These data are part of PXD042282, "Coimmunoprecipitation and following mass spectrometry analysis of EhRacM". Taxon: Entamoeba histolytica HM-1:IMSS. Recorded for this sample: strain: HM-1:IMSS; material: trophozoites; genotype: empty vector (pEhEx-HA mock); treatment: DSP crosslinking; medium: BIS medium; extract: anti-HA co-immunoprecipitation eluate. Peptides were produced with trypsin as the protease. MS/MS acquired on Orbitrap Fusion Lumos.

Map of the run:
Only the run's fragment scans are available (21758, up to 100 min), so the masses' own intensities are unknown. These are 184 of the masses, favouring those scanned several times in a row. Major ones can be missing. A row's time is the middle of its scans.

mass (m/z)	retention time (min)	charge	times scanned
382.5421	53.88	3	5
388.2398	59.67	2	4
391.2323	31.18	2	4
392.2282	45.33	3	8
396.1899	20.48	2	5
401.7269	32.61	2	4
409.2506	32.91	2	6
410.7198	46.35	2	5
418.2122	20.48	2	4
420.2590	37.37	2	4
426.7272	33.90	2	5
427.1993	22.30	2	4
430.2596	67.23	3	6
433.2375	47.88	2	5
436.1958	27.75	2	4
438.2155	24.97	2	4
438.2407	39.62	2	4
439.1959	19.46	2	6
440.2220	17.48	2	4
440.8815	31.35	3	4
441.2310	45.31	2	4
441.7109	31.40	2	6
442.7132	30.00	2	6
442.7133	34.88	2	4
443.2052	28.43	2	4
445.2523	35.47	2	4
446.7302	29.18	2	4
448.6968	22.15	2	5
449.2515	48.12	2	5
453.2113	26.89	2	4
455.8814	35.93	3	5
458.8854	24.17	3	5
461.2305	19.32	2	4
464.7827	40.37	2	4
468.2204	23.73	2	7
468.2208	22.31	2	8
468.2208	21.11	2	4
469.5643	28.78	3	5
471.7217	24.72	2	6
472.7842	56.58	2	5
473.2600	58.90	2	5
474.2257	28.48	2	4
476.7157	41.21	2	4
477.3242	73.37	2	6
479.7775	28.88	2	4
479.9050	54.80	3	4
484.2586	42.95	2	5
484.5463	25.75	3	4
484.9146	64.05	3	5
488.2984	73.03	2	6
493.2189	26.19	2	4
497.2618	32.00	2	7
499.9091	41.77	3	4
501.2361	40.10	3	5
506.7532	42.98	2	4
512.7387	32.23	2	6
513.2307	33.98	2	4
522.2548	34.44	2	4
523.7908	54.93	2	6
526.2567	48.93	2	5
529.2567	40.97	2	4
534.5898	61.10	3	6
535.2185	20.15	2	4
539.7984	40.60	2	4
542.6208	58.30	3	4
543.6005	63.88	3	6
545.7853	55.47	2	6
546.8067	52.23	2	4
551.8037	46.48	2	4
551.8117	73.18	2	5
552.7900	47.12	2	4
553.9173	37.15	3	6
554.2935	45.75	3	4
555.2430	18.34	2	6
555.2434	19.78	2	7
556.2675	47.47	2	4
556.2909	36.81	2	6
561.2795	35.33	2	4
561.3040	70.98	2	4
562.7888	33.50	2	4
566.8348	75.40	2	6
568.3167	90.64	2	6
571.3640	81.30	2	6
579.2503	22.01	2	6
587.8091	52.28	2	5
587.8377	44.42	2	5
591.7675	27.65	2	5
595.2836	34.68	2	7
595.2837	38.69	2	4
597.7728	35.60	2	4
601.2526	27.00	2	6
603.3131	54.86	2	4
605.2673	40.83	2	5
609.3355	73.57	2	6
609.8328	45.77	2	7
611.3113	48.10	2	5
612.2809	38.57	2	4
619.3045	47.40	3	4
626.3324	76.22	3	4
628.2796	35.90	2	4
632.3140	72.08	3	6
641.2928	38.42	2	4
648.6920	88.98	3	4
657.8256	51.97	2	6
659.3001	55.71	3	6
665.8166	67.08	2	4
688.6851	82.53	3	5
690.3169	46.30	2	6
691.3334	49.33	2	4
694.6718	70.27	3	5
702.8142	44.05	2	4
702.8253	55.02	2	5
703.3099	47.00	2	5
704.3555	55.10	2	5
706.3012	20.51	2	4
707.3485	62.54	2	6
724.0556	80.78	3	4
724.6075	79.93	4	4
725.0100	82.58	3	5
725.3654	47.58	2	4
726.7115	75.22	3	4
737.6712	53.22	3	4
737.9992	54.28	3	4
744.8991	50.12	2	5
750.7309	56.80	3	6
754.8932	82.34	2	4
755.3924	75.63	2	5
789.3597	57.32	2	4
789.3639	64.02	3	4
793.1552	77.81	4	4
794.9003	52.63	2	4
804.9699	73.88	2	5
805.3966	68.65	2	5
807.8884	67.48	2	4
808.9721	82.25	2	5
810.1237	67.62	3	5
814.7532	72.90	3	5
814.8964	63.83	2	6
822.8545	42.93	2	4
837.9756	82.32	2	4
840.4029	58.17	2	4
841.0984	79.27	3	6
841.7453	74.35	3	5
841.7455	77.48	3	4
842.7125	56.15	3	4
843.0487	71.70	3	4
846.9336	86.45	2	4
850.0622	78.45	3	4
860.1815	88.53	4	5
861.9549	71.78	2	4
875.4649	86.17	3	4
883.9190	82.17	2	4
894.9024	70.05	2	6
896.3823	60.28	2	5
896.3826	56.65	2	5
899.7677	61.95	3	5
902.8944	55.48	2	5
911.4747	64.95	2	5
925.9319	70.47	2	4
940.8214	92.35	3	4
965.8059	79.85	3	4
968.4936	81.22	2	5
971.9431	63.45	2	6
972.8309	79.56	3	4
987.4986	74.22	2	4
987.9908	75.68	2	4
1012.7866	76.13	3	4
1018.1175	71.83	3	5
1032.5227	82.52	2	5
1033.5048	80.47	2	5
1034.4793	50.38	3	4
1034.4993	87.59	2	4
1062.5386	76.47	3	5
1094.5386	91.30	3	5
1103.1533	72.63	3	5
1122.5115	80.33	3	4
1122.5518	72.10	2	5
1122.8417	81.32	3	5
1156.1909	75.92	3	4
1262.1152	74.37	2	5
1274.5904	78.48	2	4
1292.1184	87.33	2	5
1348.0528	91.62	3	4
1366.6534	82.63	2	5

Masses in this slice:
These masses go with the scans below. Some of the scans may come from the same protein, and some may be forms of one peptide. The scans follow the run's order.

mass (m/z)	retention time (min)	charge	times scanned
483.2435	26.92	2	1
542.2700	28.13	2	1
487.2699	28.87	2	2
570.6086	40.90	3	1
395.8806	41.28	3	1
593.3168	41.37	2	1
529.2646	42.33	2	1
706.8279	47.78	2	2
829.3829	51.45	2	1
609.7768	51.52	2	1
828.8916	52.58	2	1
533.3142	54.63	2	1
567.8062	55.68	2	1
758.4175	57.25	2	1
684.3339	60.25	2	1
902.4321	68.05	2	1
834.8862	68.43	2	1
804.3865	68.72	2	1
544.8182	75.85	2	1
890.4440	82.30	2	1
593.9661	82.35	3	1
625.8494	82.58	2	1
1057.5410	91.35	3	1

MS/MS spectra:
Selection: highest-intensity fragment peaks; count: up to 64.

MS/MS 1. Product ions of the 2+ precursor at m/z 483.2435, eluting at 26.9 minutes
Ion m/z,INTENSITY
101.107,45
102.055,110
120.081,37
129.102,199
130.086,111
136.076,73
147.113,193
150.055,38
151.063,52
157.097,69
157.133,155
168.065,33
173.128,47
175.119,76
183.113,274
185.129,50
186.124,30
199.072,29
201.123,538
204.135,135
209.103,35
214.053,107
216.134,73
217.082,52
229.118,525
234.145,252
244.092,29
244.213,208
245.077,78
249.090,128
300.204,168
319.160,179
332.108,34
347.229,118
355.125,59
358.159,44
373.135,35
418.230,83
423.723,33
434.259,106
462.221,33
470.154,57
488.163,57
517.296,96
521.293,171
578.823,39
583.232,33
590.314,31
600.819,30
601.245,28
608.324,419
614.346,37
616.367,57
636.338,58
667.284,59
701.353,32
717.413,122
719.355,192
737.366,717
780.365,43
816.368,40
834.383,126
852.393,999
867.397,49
Labelled peaks: 147.113 -> y1, 234.145 -> y2, 347.229 -> y3, 434.259 -> y4, 521.293 -> y5, 608.324 -> y6, 737.366 -> y7, 852.393 -> y8, 229.118 -> b2, 358.159 -> b3, 129.102 -> y1-H2O, 130.086 -> y1-NH3, 216.134 -> y2-H2O, 590.314 -> y6-H2O, 719.355 -> y7-H2O, 834.383 -> y8-H2O, 601.245 -> b6-H2O, 201.123 -> a2, 199.072 -> int ES-H2O, 217.082 -> int ES, 245.077 -> int DE, 332.108 -> int DES, 101.107 -> imm(K), 102.055 -> imm(E)
Putative IDs:
1. LDESSSLSK (prob. 0.99)
Source protein: Uncharacterized protein (EHI_109920, C4M3L1)

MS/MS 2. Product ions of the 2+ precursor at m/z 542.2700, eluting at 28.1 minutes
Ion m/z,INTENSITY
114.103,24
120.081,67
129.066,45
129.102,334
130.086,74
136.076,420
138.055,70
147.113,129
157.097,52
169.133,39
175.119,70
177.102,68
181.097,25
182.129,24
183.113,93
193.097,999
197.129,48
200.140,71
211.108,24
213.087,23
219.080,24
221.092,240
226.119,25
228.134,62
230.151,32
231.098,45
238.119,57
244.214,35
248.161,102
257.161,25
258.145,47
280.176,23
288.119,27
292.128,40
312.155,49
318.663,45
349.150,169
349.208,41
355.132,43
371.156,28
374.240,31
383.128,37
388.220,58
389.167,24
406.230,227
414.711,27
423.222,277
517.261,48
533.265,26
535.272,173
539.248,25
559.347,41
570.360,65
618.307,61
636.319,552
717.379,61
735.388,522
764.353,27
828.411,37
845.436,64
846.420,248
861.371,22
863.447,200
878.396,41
Labelled peaks: 147.113 -> y1, 248.161 -> y2, 349.208 -> y3, 406.230 -> y4, 535.272 -> y5, 636.319 -> y6, 318.663 -> y6²⁺, 735.388 -> y7, 863.447 -> y8, 221.092 -> b2, 349.150 -> b3, 129.102 -> y1-H2O, 130.086 -> y1-NH3, 230.151 -> y2-H2O, 388.220 -> y4-H2O, 517.261 -> y5-H2O, 618.307 -> y6-H2O, 717.379 -> y7-H2O, 845.436 -> y8-H2O, 846.420 -> y8-NH3, 423.222 -> y8-H2O²⁺, 193.097 -> a2, 533.265 -> p-H2O²⁺, 200.140 -> int QV-CO, 213.087 -> int TE-H2O, 228.134 -> int QV, 231.098 -> int TE, 288.119 -> int TEG, 292.128 -> int YQ, 389.167 -> int TEGT, 136.076 -> imm(Y)
Putative IDs:
1. GYQVTEGTTK (prob. 0.99)
Source protein: Uncharacterized protein (EHI_109920, C4M3L1)

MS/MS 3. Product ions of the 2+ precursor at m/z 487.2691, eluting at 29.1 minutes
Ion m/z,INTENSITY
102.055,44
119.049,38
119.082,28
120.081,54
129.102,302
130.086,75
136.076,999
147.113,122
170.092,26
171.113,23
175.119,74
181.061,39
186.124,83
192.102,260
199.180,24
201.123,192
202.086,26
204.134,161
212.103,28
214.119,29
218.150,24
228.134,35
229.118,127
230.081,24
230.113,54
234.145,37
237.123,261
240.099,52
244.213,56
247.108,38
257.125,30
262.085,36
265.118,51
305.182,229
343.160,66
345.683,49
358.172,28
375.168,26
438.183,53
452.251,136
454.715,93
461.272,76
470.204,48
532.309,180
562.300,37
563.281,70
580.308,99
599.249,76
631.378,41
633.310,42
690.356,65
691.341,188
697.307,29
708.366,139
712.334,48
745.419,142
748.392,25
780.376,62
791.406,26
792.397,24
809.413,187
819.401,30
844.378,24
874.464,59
Labelled peaks: 147.113 -> y1, 234.145 -> y2, 305.182 -> y3, 461.272 -> y5, 532.309 -> y6, 631.378 -> y7, 745.419 -> y8, 874.464 -> y9, 229.118 -> b2, 343.160 -> b3, 129.102 -> y1-H2O, 130.086 -> y1-NH3, 809.413 -> b9-H2O, 201.123 -> a2, 228.134 -> int VAG, 102.055 -> imm(E)
Putative IDs:
1. VENVAGVASK (prob. 0.99)
Source protein: Uncharacterized protein (EHI_109920, C4M3L1)
Likely interfering peptide: NM[+15.9949]IEC[+57.0215]YK (2+, m/z 487.21): 262.085 -> b2, 375.168 -> b3, 470.204 -> y3, 599.249 -> y4, 712.334 -> y5

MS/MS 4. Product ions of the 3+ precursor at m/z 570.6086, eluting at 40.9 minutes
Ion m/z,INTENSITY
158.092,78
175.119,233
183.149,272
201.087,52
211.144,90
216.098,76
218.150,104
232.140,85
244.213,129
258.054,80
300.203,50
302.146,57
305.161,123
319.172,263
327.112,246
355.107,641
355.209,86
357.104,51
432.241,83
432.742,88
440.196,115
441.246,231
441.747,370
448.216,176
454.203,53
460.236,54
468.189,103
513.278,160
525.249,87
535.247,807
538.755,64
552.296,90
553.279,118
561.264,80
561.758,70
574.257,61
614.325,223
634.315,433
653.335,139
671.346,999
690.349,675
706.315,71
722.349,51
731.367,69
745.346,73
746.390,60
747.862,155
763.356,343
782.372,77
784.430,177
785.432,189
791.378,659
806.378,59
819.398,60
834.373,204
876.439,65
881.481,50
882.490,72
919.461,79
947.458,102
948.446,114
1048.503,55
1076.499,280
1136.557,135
Labelled peaks: 175.119 -> y1, 232.140 -> y2, 319.172 -> y3, 448.216 -> y4, 535.247 -> y5, 634.315 -> y6, 763.356 -> y7, 876.439 -> y8, 1136.557 -> y10, 690.349 -> y12²⁺, 747.862 -> y13²⁺, 791.378 -> y14²⁺, 216.098 -> b3, 574.257 -> b6, 834.373 -> b8, 947.458 -> b9, 1076.499 -> b10, 538.755 -> b10²⁺, 158.092 -> y1-NH3, 302.146 -> y3-NH3, 745.346 -> y7-H2O, 782.372 -> y14-H2O²⁺, 806.378 -> a8, 919.461 -> a9, 1048.503 -> a10
Putative IDs:
1. GASDSRPYIEVSESGR (prob. 0.99)
Source protein: Uncharacterized protein (EHI_035980, C4M7F7)

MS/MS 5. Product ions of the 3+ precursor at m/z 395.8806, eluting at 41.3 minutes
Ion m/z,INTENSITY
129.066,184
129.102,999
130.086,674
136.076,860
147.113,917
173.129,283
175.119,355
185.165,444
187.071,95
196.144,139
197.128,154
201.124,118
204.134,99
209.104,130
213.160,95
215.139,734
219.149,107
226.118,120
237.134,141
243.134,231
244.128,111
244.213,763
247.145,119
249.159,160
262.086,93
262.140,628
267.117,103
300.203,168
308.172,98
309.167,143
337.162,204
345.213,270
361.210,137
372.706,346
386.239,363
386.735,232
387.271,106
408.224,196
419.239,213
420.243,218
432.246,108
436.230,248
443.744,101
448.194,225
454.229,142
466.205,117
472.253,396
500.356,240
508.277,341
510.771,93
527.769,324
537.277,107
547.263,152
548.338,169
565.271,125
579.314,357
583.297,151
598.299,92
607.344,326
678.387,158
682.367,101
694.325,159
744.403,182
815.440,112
Labelled peaks: 147.113 -> y1, 262.140 -> y2, 361.210 -> y3, 508.277 -> y4, 607.344 -> y5, 744.403 -> y6, 372.706 -> y6²⁺, 815.440 -> y7, 408.224 -> y7²⁺, 443.744 -> y8²⁺, 472.253 -> y9²⁺, 243.134 -> b2, 129.102 -> y1-H2O, 130.086 -> y1-NH3, 244.128 -> y2-H2O, 527.769 -> y10-H2O²⁺, 215.139 -> a2, 308.172 -> int AHV, 337.162 -> int GAAH
Putative IDs:
1. LEGAAHVFVDK (prob. 0.99)
Source protein: Uncharacterized protein (EHI_109920, C4M3L1)

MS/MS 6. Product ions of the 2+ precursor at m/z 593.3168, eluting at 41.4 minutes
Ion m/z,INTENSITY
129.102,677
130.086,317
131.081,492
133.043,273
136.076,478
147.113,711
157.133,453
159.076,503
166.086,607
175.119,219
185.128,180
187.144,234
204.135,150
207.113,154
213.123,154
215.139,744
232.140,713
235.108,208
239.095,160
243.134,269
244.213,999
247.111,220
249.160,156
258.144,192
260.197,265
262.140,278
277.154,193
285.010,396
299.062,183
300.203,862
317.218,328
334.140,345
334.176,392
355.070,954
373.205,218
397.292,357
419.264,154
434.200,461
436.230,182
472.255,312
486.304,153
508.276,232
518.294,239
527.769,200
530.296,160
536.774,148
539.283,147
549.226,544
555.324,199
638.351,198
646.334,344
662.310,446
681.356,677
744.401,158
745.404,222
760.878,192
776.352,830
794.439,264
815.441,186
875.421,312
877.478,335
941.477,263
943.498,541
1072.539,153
The same neutral mass as scan 5, at another charge and at about the same time. Shared peaks include that scan's b2, y1, y2, y4, y6, y7 and y9²⁺.
Labelled peaks: 147.113 -> y1, 262.140 -> y2, 508.276 -> y4, 744.401 -> y6, 815.441 -> y7, 943.498 -> y9, 472.255 -> y9²⁺, 1072.539 -> y10, 536.774 -> y10²⁺, 243.134 -> b2, 129.102 -> y1-H2O, 130.086 -> y1-NH3, 527.769 -> y10-H2O²⁺, 215.139 -> a2
Putative IDs:
1. LEGAAHVFVDK (prob. 0.99)
Source protein: Uncharacterized protein (EHI_109920, C4M3L1)
Likely interfering peptide: VM[+15.9949]M[+15.9949]LYGGGSIK (2+, m/z 594.29): 247.111 -> b2, 260.197 -> y2, 518.294 -> y6, 681.356 -> y7, 794.439 -> y8, 941.477 -> y9

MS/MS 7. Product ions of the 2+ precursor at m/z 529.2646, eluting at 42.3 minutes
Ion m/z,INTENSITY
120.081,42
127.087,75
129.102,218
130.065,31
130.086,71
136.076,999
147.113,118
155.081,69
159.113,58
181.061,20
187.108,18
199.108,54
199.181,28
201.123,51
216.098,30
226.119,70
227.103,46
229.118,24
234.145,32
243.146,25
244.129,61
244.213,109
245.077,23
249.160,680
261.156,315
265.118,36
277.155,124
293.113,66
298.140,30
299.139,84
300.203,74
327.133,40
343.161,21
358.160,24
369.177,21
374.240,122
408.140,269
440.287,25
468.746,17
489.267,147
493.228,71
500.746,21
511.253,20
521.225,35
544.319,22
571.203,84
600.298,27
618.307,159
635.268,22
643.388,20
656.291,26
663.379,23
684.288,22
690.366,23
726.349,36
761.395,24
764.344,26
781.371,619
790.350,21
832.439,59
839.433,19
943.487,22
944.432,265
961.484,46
Labelled peaks: 147.113 -> y1, 261.156 -> y2, 374.240 -> y3, 489.267 -> y4, 618.307 -> y5, 781.371 -> y6, 944.432 -> y7, 277.155 -> b2, 684.288 -> b5, 129.102 -> y1-H2O, 130.086 -> y1-NH3, 243.146 -> y2-H2O, 244.129 -> y2-NH3, 600.298 -> y5-H2O, 764.344 -> y6-NH3, 249.160 -> a2, 656.291 -> a5, 201.123 -> int DI-CO, 229.118 -> int DI, 245.077 -> int ED, 265.118 -> int YE-CO, 293.113 -> int YE, 299.139 -> int YY-CO, 327.133 -> int YY, 343.161 -> int DIN, 358.160 -> int EDI, 408.140 -> int YED, 521.225 -> int YEDI, 571.203 -> int YYED, 136.076 -> imm(Y)
Putative IDs:
1. IYYEDINK (prob. 0.99)
Source protein: Uncharacterized protein (EHI_035980, C4M7F7)

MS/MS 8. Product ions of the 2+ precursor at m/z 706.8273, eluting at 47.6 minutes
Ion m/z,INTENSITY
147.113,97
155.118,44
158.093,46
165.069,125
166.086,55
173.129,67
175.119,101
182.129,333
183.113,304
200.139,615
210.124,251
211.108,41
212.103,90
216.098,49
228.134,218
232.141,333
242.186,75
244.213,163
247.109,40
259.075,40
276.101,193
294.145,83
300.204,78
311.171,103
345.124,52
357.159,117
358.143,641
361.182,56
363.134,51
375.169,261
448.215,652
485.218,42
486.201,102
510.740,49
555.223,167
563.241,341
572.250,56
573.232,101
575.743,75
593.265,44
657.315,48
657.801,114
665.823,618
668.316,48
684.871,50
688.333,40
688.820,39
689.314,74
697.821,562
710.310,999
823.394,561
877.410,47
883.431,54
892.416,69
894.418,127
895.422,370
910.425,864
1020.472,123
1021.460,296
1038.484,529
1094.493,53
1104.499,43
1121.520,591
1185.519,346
Labelled peaks: 175.119 -> y1, 232.141 -> y2, 361.182 -> y3, 448.215 -> y4, 563.241 -> y5, 710.310 -> y6, 823.394 -> y7, 910.425 -> y8, 1038.484 -> y9, 1185.519 -> y10, 593.265 -> y10²⁺, 228.134 -> b2, 375.169 -> b3, 158.093 -> y1-NH3, 892.416 -> y8-H2O, 1020.472 -> y9-H2O, 1021.460 -> y9-NH3, 510.740 -> y9-H2O²⁺, 1121.520 -> y10-CH4SO, 210.124 -> b2-H2O, 211.108 -> b2-NH3, 311.171 -> b3-CH4SO, 357.159 -> b3-H2O, 358.143 -> b3-NH3, 485.218 -> b4-H2O, 486.201 -> b4-NH3, 572.250 -> b5-H2O, 573.232 -> b5-NH3, 200.139 -> a2, 697.821 -> p-H2O²⁺, 216.098 -> int QS, 247.109 -> int VM[+15.9949], 276.101 -> int M[+15.9949]Q, 345.124 -> int M[+15.9949]QS-H2O, 363.134 -> int M[+15.9949]QS
Putative IDs:
1. QVM[+15.9949]QSIFDSEGR (prob. 0.99)
Source protein: Uncharacterized protein (EHI_035980, C4M7F7)

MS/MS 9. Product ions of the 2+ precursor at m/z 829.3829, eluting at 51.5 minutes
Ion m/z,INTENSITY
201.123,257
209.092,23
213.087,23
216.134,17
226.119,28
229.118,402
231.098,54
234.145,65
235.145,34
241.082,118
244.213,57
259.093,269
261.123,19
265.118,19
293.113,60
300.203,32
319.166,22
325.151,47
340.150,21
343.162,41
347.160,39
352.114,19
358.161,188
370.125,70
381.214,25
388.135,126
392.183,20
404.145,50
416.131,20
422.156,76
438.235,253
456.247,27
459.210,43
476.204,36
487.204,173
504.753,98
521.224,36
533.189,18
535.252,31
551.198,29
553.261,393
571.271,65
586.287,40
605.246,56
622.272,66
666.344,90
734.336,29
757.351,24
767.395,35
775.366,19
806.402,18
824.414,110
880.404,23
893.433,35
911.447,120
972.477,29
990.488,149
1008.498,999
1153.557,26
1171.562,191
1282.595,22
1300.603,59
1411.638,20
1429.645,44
Labelled peaks: 234.145 -> y2, 381.214 -> y3, 438.235 -> y4, 553.261 -> y5, 666.344 -> y6, 767.395 -> y7, 824.414 -> y8, 911.447 -> y9, 1008.498 -> y10, 504.753 -> y10²⁺, 1171.562 -> y11, 586.287 -> y11²⁺, 1300.603 -> y12, 1429.645 -> y13, 229.118 -> b2, 358.161 -> b3, 487.204 -> b4, 216.134 -> y2-H2O, 535.252 -> y5-H2O, 806.402 -> y8-H2O, 893.433 -> y9-H2O, 990.488 -> y10-H2O, 1153.557 -> y11-H2O, 1282.595 -> y12-H2O, 1411.638 -> y13-H2O, 340.150 -> b3-H2O, 201.123 -> a2, 459.210 -> a4, 231.098 -> int EE-CO, 241.082 -> int EE-H2O, 259.093 -> int EE, 261.123 -> int YP, 265.118 -> int EY-CO, 293.113 -> int EY, 343.162 -> int PSGT, 370.125 -> int EEE-H2O, 388.135 -> int EEE, 404.145 -> int EEY-H2O, 422.156 -> int EEY, 456.247 -> int PSGTI, 551.198 -> int EEEY, 571.271 -> int PSGTIN[+0.9840]
Putative IDs:
1. VEEEYPSGTIN[+0.9840]GFSK (prob. 0.99)
Source protein: Uncharacterized protein (EHI_035980, C4M7F7)

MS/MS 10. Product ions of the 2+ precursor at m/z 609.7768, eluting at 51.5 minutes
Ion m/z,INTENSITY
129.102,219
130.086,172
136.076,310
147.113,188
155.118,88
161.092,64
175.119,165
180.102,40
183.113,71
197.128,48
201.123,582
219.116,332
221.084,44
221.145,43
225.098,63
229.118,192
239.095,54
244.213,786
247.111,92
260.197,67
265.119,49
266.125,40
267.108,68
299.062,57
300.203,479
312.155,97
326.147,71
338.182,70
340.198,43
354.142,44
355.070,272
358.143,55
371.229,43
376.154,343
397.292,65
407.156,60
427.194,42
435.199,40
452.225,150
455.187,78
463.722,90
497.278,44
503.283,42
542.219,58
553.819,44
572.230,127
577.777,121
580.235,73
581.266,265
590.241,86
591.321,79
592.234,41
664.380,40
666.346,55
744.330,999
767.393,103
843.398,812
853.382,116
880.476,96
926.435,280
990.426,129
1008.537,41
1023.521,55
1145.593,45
Labelled peaks: 175.119 -> y1, 338.182 -> y2, 452.225 -> y3, 581.266 -> y4, 744.330 -> y5, 843.398 -> y6, 990.426 -> y7, 229.118 -> b2, 376.154 -> b3, 435.199 -> y3-NH3, 926.435 -> y7-CH4SO, 312.155 -> b3-CH4SO, 358.143 -> b3-H2O, 201.123 -> a2, 577.777 -> p-CH4SO²⁺, 219.116 -> int M[+15.9949]V-CO, 247.111 -> int M[+15.9949]V, 407.156 -> int YEN, 136.076 -> imm(Y)
Putative IDs:
1. DLM[+15.9949]VYENYR (prob. 0.99)
Source protein: Uncharacterized protein (EHI_035980, C4M7F7)

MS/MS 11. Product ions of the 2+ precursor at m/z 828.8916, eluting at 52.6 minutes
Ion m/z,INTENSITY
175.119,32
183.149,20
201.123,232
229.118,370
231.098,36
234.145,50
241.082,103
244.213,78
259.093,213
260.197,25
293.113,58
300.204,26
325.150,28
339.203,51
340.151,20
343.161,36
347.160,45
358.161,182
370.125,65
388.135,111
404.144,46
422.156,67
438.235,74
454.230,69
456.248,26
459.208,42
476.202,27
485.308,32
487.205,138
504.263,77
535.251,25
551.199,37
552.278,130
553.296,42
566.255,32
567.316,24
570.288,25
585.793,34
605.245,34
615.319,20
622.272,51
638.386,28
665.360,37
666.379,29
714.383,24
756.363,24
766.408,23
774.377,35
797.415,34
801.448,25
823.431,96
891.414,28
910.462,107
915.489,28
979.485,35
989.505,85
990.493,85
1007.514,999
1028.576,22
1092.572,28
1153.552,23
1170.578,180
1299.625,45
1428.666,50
Against scan 9, this peptide measures about 0.98 Da lighter. Shared peaks include scan 9's b2, b3, b4, y2 and y4. Moved by the same mass: that scan's y5 to 552.278, y6 to 665.360, y7 to 766.408, y8 to 823.431, y9 to 910.462.
Labelled peaks: 234.145 -> y2, 438.235 -> y4, 552.278 -> y5, 665.360 -> y6, 766.408 -> y7, 823.431 -> y8, 910.462 -> y9, 1007.514 -> y10, 504.263 -> y10²⁺, 1170.578 -> y11, 585.793 -> y11²⁺, 1299.625 -> y12, 1428.666 -> y13, 229.118 -> b2, 358.161 -> b3, 487.205 -> b4, 535.251 -> y5-NH3, 989.505 -> y10-H2O, 990.493 -> y10-NH3, 1153.552 -> y11-NH3, 340.151 -> b3-H2O, 201.123 -> a2, 459.208 -> a4, 231.098 -> int EE-CO, 241.082 -> int EE-H2O, 259.093 -> int EE, 293.113 -> int EY, 343.161 -> int PSGT, 370.125 -> int EEE-H2O, 388.135 -> int EEE, 404.144 -> int EEY-H2O, 422.156 -> int EEY, 456.248 -> int PSGTI, 551.199 -> int EEEY, 570.288 -> int PSGTIN
Putative IDs:
1. VEEEYPSGTINGFSK (prob. 0.99)
Source protein: Uncharacterized protein (EHI_035980, C4M7F7)

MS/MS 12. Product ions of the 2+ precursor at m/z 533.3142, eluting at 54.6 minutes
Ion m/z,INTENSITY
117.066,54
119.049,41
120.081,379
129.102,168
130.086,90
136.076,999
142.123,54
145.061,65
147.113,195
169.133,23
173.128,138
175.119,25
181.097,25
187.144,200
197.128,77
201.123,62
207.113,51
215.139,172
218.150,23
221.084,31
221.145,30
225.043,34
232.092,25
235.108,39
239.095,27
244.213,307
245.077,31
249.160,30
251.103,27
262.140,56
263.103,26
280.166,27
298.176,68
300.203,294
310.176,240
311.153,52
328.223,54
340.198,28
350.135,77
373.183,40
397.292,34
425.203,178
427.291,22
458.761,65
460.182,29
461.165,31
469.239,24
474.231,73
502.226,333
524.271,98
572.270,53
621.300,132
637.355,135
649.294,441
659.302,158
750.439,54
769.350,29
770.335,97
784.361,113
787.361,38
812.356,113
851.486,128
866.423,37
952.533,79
Labelled peaks: 147.113 -> y1, 262.140 -> y2, 425.203 -> y3, 524.271 -> y4, 637.355 -> y5, 750.439 -> y6, 851.486 -> y7, 952.533 -> y8, 215.139 -> b2, 129.102 -> y1-H2O, 130.086 -> y1-NH3, 310.176 -> y5-H2O²⁺, 197.128 -> b2-H2O, 298.176 -> b3-H2O, 187.144 -> a2, 328.223 -> int TII, 427.291 -> int TIIV, 136.076 -> imm(Y)
Putative IDs:
1. ITTIIVYDK (prob. 0.99)
Source protein: Uncharacterized protein (EHI_035980, C4M7F7)
Likely interfering peptide: TRDEFYQSFDYK (3+, m/z 533.58): 373.183 -> b3, 502.226 -> b4, 572.270 -> y4, 649.294 -> b5, 659.302 -> y5, 787.361 -> y6, 812.356 -> b6

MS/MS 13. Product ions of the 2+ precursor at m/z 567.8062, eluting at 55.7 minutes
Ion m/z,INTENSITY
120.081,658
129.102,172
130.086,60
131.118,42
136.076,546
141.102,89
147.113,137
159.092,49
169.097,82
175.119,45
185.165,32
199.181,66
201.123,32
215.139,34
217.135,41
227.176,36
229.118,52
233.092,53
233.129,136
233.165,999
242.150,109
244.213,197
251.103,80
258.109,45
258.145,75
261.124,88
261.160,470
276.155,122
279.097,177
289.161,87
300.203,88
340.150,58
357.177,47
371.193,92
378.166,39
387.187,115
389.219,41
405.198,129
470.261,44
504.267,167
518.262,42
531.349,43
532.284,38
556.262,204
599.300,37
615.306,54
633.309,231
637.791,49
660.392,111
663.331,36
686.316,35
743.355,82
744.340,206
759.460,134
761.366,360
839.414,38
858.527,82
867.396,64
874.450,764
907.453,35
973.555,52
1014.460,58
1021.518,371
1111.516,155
Labelled peaks: 147.113 -> y1, 276.155 -> y2, 405.198 -> y3, 504.267 -> y4, 633.309 -> y5, 761.366 -> y6, 874.450 -> y7, 1021.518 -> y8, 261.160 -> b2, 129.102 -> y1-H2O, 130.086 -> y1-NH3, 258.145 -> y2-H2O, 387.187 -> y3-H2O, 743.355 -> y6-H2O, 744.340 -> y6-NH3, 233.165 -> a2, 201.123 -> int EV-CO, 229.118 -> int EV, 242.150 -> int LQ, 258.109 -> int QE, 357.177 -> int QEV, 371.193 -> int LQE, 389.219 -> int FLQ, 470.261 -> int LQEV, 518.262 -> int FLQE, 120.081 -> imm(F)
Putative IDs:
1. IFLQEVEEK (prob. 0.99)
Source protein: Uncharacterized protein (EHI_035980, C4M7F7)
Likely interfering peptide: YPAPYPFGYDKDNR (3+, m/z 568.27): 175.119 -> y1, 261.124 -> b2, 289.161 -> y2, 532.284 -> y4, 867.396 -> y7, 1014.460 -> y8, 1111.516 -> y9

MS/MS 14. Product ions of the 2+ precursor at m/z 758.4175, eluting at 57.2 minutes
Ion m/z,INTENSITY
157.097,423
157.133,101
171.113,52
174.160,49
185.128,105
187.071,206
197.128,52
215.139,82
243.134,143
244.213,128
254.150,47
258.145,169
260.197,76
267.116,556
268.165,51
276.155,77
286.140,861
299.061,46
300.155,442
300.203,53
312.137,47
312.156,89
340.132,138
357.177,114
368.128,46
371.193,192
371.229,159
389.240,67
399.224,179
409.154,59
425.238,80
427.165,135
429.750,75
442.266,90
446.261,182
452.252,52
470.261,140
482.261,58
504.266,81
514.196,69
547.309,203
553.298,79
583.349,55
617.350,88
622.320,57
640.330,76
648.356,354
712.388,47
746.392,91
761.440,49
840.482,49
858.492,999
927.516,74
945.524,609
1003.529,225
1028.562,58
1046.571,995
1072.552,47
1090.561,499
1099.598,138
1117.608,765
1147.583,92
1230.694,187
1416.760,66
Labelled peaks: 276.155 -> y2, 389.240 -> y3, 446.261 -> y4, 547.309 -> y5, 648.356 -> y6, 761.440 -> y7, 858.492 -> y8, 429.750 -> y8²⁺, 945.524 -> y9, 1046.571 -> y10, 1117.608 -> y11, 1230.694 -> y12, 1416.760 -> y14, 157.097 -> b2, 286.140 -> b3, 399.224 -> b4, 470.261 -> b5, 371.229 -> y3-H2O, 840.482 -> y8-H2O, 927.516 -> y9-H2O, 1028.562 -> y10-H2O, 1099.598 -> y11-H2O, 452.252 -> b5-H2O, 553.298 -> b6-H2O, 640.330 -> b7-H2O, 258.145 -> a3, 442.266 -> a5, 157.133 -> int LA-CO, 171.113 -> int GI, 185.128 -> int LA, 187.071 -> int GE, 197.128 -> int IT-H2O, 215.139 -> int IT, 243.134 -> int EL, 300.155 -> int GEL, 357.177 -> int ATSP, 371.193 -> int GELA, 583.349 -> int PITTGI
Putative IDs:
1. VGELATSPITTGIEK (prob. 0.99)
Source protein: Uncharacterized protein (EHI_109920, C4M3L1)

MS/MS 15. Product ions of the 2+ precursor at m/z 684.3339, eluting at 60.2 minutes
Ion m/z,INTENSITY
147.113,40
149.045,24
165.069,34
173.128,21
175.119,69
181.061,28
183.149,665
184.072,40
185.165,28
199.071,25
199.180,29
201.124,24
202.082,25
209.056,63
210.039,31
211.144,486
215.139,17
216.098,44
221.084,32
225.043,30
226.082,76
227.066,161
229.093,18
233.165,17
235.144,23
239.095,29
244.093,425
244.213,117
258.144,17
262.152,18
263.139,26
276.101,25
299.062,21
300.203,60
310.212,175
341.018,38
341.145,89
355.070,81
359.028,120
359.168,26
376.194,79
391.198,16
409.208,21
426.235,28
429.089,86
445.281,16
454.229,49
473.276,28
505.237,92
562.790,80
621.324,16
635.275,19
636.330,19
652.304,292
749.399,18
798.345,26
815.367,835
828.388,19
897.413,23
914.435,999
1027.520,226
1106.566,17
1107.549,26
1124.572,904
Labelled peaks: 175.119 -> y1, 262.152 -> y2, 376.194 -> y3, 505.237 -> y4, 652.304 -> y5, 815.367 -> y6, 914.435 -> y7, 1027.520 -> y8, 1124.572 -> y9, 562.790 -> y9²⁺, 244.093 -> b2, 341.145 -> b3, 454.229 -> b4, 359.168 -> y3-NH3, 635.275 -> y5-NH3, 798.345 -> y6-NH3, 897.413 -> y7-NH3, 1106.566 -> y9-H2O, 1107.549 -> y9-NH3, 226.082 -> b2-H2O, 227.066 -> b2-NH3, 216.098 -> a2, 426.235 -> a4, 183.149 -> int PI-CO, 184.072 -> int NS-H2O, 202.082 -> int NS, 211.144 -> int PI, 235.144 -> int VY-CO, 263.139 -> int VY, 310.212 -> int PIV, 473.276 -> int PIVY
Putative IDs:
1. DQPIVYFENSR (prob. 0.99)
Source protein: Uncharacterized protein (EHI_035980, C4M7F7)

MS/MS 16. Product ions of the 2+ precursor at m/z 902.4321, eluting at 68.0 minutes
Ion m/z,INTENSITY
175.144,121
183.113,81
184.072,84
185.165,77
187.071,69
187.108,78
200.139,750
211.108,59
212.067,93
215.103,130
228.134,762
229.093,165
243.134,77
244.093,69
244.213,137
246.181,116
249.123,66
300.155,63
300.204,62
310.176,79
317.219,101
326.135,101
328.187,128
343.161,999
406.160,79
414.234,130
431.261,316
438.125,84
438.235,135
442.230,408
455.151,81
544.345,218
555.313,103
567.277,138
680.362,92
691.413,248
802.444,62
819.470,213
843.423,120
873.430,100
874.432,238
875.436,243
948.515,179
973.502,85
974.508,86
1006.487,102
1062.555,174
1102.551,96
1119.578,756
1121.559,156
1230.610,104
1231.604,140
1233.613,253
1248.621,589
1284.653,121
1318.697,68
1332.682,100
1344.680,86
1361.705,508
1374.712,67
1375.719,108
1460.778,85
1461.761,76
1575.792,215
Labelled peaks: 310.176 -> y2, 438.235 -> y4, 567.277 -> y5, 680.362 -> y6, 843.423 -> y7, 1006.487 -> y8, 1233.613 -> y10, 1332.682 -> y11, 229.093 -> b2, 212.067 -> b2-NH3, 455.151 -> b5-NH3
Putative IDs:
1. NNGGEVINYYIEGAYK (prob. 0.90)
Source protein: Uncharacterized protein (EHI_035980, C4M7F7)

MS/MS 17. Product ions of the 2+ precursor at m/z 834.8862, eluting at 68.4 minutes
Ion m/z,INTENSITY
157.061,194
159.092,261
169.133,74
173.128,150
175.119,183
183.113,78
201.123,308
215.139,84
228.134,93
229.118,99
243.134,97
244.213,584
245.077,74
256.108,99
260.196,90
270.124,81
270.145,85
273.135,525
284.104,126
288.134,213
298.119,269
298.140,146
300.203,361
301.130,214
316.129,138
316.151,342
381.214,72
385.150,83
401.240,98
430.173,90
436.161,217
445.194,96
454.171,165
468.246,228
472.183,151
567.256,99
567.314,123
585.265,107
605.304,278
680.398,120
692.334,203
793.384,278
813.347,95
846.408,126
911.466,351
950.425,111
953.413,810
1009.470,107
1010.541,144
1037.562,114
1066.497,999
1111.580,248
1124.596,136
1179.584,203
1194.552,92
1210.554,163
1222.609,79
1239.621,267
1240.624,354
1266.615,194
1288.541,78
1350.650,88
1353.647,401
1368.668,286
Labelled peaks: 175.119 -> y1, 605.304 -> y5, 692.334 -> y6, 793.384 -> y7, 953.413 -> y8, 1066.497 -> y9, 1179.584 -> y10, 1266.615 -> y11, 1353.647 -> y12, 316.129 -> b2, 298.119 -> b2-H2O, 385.150 -> b3-H2O, 472.183 -> b4-H2O, 585.265 -> b5-H2O, 288.134 -> a2, 401.240 -> int SSII, 159.092 -> imm(W)
Putative IDs:
1. EWSSIIC[+57.0215]TSPGFER (prob. 0.99)
Source protein: Uncharacterized protein (EHI_035980, C4M7F7)
Likely interfering peptide: ISDIETVSQC[+57.0215]YLLK (2+, m/z 834.93): 201.123 -> b2, 260.196 -> y2, 316.151 -> b3, 911.466 -> y7, 1010.541 -> y8, 1111.580 -> y9, 1240.624 -> y10

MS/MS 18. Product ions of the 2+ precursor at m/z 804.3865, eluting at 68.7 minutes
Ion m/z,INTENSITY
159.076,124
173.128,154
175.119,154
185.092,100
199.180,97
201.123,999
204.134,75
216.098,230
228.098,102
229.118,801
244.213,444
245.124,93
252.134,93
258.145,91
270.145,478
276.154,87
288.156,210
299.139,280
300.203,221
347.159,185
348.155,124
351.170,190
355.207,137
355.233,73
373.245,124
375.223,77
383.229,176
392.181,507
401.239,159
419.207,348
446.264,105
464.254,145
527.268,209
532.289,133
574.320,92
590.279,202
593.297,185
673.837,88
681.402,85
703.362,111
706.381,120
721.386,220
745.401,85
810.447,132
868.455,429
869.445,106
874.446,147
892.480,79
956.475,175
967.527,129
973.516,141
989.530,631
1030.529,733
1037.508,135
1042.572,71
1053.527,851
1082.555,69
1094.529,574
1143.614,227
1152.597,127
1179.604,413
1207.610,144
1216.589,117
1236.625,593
Labelled peaks: 204.134 -> y2, 351.170 -> y3, 464.254 -> y4, 593.297 -> y5, 706.381 -> y6, 869.445 -> y7, 956.475 -> y8, 1053.527 -> y9, 527.268 -> y9²⁺, 1216.589 -> y10, 229.118 -> b2, 392.181 -> b3, 892.480 -> y8-CH4SO, 989.530 -> y9-CH4SO, 1152.597 -> y10-CH4SO, 201.123 -> a2, 348.155 -> int YPS, 590.279 -> int PSYIE, 703.362 -> int PSYIEI
Putative IDs:
1. DIYYPSYIEIM[+15.9949]GK (prob. 0.99)
Source protein: Uncharacterized protein (EHI_035980, C4M7F7)
Likely interfering peptide: ISSLIGYENVLPM[+15.9949]R (2+, m/z 804.43): 175.119 -> y1, 288.156 -> b3, 401.239 -> b4, 419.207 -> y3, 532.289 -> y4, 745.401 -> y6, 874.446 -> y7, 1037.508 -> y8, 1094.529 -> y9, 1207.610 -> y10

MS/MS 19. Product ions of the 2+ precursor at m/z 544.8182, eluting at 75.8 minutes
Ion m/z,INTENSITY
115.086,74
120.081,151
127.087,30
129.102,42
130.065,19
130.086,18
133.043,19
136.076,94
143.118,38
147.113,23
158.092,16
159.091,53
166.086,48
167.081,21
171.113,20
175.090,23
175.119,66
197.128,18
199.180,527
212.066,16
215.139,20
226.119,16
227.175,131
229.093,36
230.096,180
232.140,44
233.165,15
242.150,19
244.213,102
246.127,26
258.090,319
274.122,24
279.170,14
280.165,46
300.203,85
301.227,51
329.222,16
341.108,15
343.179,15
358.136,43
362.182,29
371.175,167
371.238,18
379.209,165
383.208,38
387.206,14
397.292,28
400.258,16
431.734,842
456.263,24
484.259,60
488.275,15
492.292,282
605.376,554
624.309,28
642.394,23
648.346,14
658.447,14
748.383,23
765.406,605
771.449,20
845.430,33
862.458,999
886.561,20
Labelled peaks: 175.119 -> y1, 232.140 -> y2, 379.209 -> y3, 492.292 -> y4, 605.376 -> y5, 765.406 -> y6, 383.208 -> y6²⁺, 862.458 -> y7, 431.734 -> y7²⁺, 488.275 -> y8²⁺, 227.175 -> b2, 484.259 -> b4, 158.092 -> y1-NH3, 362.182 -> y3-NH3, 748.383 -> y6-NH3, 845.430 -> y7-NH3, 199.180 -> a2, 456.263 -> a4, 230.096 -> int PC[+57.0215]-CO, 246.127 -> int C[+57.0215]L-CO, 258.090 -> int PC[+57.0215], 274.122 -> int C[+57.0215]L, 371.175 -> int LPC[+57.0215], 387.206 -> int C[+57.0215]LI, 120.081 -> imm(F), 133.043 -> imm(C(cam))
Putative IDs:
1. LLPC[+57.0215]LIFGR (prob. 0.99)
Source protein: Uncharacterized protein (EHI_035980, C4M7F7)

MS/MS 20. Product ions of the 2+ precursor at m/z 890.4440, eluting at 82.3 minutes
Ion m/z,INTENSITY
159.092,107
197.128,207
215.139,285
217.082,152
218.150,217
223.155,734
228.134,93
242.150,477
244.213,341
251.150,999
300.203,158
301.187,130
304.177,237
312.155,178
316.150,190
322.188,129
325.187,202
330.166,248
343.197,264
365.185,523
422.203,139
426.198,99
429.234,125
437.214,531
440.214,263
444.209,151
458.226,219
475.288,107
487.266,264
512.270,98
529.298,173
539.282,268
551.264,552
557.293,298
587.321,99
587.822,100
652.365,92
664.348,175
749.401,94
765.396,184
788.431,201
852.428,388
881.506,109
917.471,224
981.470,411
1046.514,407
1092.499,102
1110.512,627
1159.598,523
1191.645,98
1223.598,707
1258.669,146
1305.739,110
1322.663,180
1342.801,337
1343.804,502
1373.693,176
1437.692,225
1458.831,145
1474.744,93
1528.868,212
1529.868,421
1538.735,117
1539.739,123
Labelled peaks: 218.150 -> y2, 365.185 -> y3, 551.264 -> y4, 664.348 -> y5, 765.396 -> y6, 852.428 -> y7, 981.470 -> y8, 1110.512 -> y9, 1223.598 -> y10, 1322.663 -> y11, 1437.692 -> y12, 1538.735 -> y13, 242.150 -> b3, 343.197 -> b4, 458.226 -> b5, 557.293 -> b6, 301.187 -> y3-CH4SO, 487.266 -> y4-CH4SO, 788.431 -> y7-CH4SO, 917.471 -> y8-CH4SO, 1046.514 -> y9-CH4SO, 1092.499 -> y9-H2O, 1159.598 -> y10-CH4SO, 1258.669 -> y11-CH4SO, 1373.693 -> y12-CH4SO, 1474.744 -> y13-CH4SO, 325.187 -> b4-H2O, 440.214 -> b5-H2O, 539.282 -> b6-H2O, 652.365 -> b7-H2O, 529.298 -> a6, 197.128 -> int LT-H2O, 215.139 -> int LT, 217.082 -> int TD, 312.155 -> int LTD-H2O, 316.150 -> int TDV, 330.166 -> int LTD, 429.234 -> int LTDV, 159.092 -> imm(W), 1539.739 -> y13 isotope
Putative IDs:
1. GALTDVLEESTLWM[+15.9949]AK (prob. 0.99)
Source protein: Uncharacterized protein (EHI_109920, C4M3L1)

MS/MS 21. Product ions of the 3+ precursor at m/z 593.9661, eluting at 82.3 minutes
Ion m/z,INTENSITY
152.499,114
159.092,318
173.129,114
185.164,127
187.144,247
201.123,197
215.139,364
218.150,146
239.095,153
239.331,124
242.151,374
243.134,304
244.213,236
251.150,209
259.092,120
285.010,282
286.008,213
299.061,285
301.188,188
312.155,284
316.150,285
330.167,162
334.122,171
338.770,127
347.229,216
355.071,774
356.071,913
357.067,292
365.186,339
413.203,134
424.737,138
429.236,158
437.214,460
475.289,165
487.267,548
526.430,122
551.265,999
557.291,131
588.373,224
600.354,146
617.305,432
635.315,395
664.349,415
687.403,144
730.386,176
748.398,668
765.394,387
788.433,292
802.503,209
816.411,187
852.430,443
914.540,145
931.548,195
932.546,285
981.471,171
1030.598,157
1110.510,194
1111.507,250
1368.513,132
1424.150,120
Same neutral mass as scan 20, in a different charge state and at about the same time. The peaks in common include scan 20's y2, y3, y4, y5, y6, y7, y8 and y9.
Labelled peaks: 218.150 -> y2, 365.186 -> y3, 551.265 -> y4, 664.349 -> y5, 765.394 -> y6, 852.430 -> y7, 981.471 -> y8, 1110.510 -> y9, 242.151 -> b3, 557.291 -> b6, 201.123 -> y2-NH3, 301.188 -> y3-CH4SO, 487.267 -> y4-CH4SO, 600.354 -> y5-CH4SO, 788.433 -> y7-CH4SO, 312.155 -> int LTD-H2O, 316.150 -> int TDV, 330.167 -> int LTD, 429.236 -> int LTDV, 159.092 -> imm(W), 1111.507 -> y9 isotope
Putative IDs:
1. GALTDVLEESTLWM[+15.9949]AK (prob. 0.99)
Source protein: Uncharacterized protein (EHI_109920, C4M3L1)
Likely interfering peptide: HLADPTIVETLIQTVK (3+, m/z 593.34): 251.150 -> b2, 347.229 -> y3, 437.214 -> b4, 475.289 -> y4, 588.373 -> y5, 635.315 -> b6, 748.398 -> b7, 802.503 -> y7, 931.548 -> y8

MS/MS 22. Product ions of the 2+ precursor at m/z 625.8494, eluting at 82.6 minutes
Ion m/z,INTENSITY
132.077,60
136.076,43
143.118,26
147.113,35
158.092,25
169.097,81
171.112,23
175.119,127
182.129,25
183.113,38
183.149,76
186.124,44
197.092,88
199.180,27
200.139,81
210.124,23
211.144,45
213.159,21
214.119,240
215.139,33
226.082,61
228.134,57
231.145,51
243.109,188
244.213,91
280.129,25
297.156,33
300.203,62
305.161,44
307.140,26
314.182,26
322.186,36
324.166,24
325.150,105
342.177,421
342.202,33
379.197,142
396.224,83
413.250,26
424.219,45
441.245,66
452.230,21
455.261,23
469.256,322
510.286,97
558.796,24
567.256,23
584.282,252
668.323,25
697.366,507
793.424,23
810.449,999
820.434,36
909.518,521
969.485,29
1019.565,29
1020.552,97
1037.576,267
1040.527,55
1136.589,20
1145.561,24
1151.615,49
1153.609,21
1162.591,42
Labelled peaks: 175.119 -> y1, 322.186 -> y2, 469.256 -> y3, 584.282 -> y4, 697.366 -> y5, 810.449 -> y6, 909.518 -> y7, 455.261 -> y7²⁺, 1037.576 -> y8, 1151.615 -> y9, 214.119 -> b2, 342.177 -> b3, 441.245 -> b4, 158.092 -> y1-NH3, 305.161 -> y2-NH3, 452.230 -> y3-NH3, 567.256 -> y4-NH3, 793.424 -> y6-NH3, 1019.565 -> y8-H2O, 1020.552 -> y8-NH3, 510.286 -> y8-H2O²⁺, 197.092 -> b2-NH3, 324.166 -> b3-H2O, 325.150 -> b3-NH3, 424.219 -> b4-NH3, 186.124 -> a2, 314.182 -> a3, 413.250 -> a4, 200.139 -> int QV-CO, 213.159 -> int VI, 228.134 -> int QV, 243.109 -> int NQ, 342.202 -> int ILD
Putative IDs:
1. VNQVILDFFR (prob. 0.99)
Source protein: Uncharacterized protein (EHI_035980, C4M7F7)

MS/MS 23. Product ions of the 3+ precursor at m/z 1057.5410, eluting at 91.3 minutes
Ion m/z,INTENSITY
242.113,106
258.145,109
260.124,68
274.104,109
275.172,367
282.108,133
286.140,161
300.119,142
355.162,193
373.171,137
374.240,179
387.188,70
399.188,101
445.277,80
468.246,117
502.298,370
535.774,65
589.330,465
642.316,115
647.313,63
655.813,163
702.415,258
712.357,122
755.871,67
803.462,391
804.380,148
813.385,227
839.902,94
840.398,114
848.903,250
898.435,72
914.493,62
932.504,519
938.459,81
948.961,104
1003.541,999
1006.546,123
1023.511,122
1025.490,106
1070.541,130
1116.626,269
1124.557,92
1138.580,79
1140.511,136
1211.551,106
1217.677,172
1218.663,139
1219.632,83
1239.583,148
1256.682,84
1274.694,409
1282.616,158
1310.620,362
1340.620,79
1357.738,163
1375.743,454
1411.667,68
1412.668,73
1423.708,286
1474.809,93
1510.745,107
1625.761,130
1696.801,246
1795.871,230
Labelled peaks: 275.172 -> y3, 374.240 -> y4, 445.277 -> y5, 502.298 -> y6, 589.330 -> y7, 702.415 -> y8, 803.462 -> y9, 932.504 -> y10, 1003.541 -> y11, 1116.626 -> y12, 1217.677 -> y13, 1274.694 -> y14, 1375.743 -> y15, 1474.809 -> y16, 286.140 -> b3, 373.171 -> b4, 1023.511 -> b10, 1124.557 -> b11, 1239.583 -> b12, 1310.620 -> b13, 655.813 -> b13²⁺, 1423.708 -> b14, 712.357 -> b14²⁺, 1510.745 -> b15, 755.871 -> b15²⁺, 1625.761 -> b16, 813.385 -> b16²⁺, 1696.801 -> b17, 848.903 -> b17²⁺, 1795.871 -> b18, 898.435 -> b18²⁺, 948.961 -> b19²⁺, 914.493 -> y10-H2O, 1256.682 -> y14-H2O, 1357.738 -> y15-H2O, 355.162 -> b4-H2O, 468.246 -> b5-H2O, 804.380 -> b16-H2O²⁺, 839.902 -> b17-H2O²⁺, 258.145 -> a3, 242.113 -> int TGT-H2O, 260.124 -> int TGT, 274.104 -> int SDA, 387.188 -> int DALS, 840.398 -> b17-H2O²⁺ isotope
Putative IDs:
1. DGISIGTEHLTDALSDAVTGTLAETISGAVGAK (prob. 0.99)
Source protein: Uncharacterized protein (EHI_109920, C4M3L1)

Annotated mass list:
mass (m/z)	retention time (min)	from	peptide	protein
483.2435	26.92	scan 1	LDESSSLSK	Uncharacterized protein (C4M3L1)
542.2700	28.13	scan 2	GYQVTEGTTK	Uncharacterized protein (C4M3L1)
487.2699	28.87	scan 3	VENVAGVASK	Uncharacterized protein (C4M3L1)
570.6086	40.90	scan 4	GASDSRPYIEVSESGR	Uncharacterized protein (C4M7F7)
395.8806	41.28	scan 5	LEGAAHVFVDK	Uncharacterized protein (C4M3L1)
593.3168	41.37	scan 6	LEGAAHVFVDK	Uncharacterized protein (C4M3L1)
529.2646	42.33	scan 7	IYYEDINK	Uncharacterized protein (C4M7F7)
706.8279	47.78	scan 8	QVM[+15.9949]QSIFDSEGR	Uncharacterized protein (C4M7F7)
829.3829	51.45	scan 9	VEEEYPSGTIN[+0.9840]GFSK	Uncharacterized protein (C4M7F7)
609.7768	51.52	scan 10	DLM[+15.9949]VYENYR	Uncharacterized protein (C4M7F7)
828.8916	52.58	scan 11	VEEEYPSGTINGFSK	Uncharacterized protein (C4M7F7)
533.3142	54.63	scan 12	ITTIIVYDK	Uncharacterized protein (C4M7F7)
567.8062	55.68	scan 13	IFLQEVEEK	Uncharacterized protein (C4M7F7)
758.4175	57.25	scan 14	VGELATSPITTGIEK	Uncharacterized protein (C4M3L1)
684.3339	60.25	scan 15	DQPIVYFENSR	Uncharacterized protein (C4M7F7)
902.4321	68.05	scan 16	NNGGEVINYYIEGAYK	Uncharacterized protein (C4M7F7)
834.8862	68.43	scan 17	EWSSIIC[+57.0215]TSPGFER	Uncharacterized protein (C4M7F7)
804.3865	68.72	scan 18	DIYYPSYIEIM[+15.9949]GK	Uncharacterized protein (C4M7F7)
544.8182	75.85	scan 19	LLPC[+57.0215]LIFGR	Uncharacterized protein (C4M7F7)
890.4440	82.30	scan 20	GALTDVLEESTLWM[+15.9949]AK	Uncharacterized protein (C4M3L1)
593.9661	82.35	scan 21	GALTDVLEESTLWM[+15.9949]AK	Uncharacterized protein (C4M3L1)
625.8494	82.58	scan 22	VNQVILDFFR	Uncharacterized protein (C4M7F7)
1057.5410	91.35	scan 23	DGISIGTEHLTDALSDAVTGTLAETISGAVGAK	Uncharacterized protein (C4M3L1)

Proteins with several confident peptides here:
- Scans 1, 2, 3, 5, 6, 14, 20, 21 and 23: 7 peptides of Uncharacterized protein (EHI_109920, C4M3L1). These scans cover residues 104-119, 131-140, 196-205, 222-263, 276-290 and 295-305 of its 497 residues.
- Scans 4, 7, 8, 9, 10, 11, 12, 13, 15, 16, 17, 18, 19 and 22: 13 peptides of Uncharacterized protein (EHI_035980, C4M7F7). These scans cover residues 5-30, 90-105, 180-195, 299-307, 320-328, 332-343, 382-394, 396-409, 416-424, 482-499 and 514-522 of its 875 residues.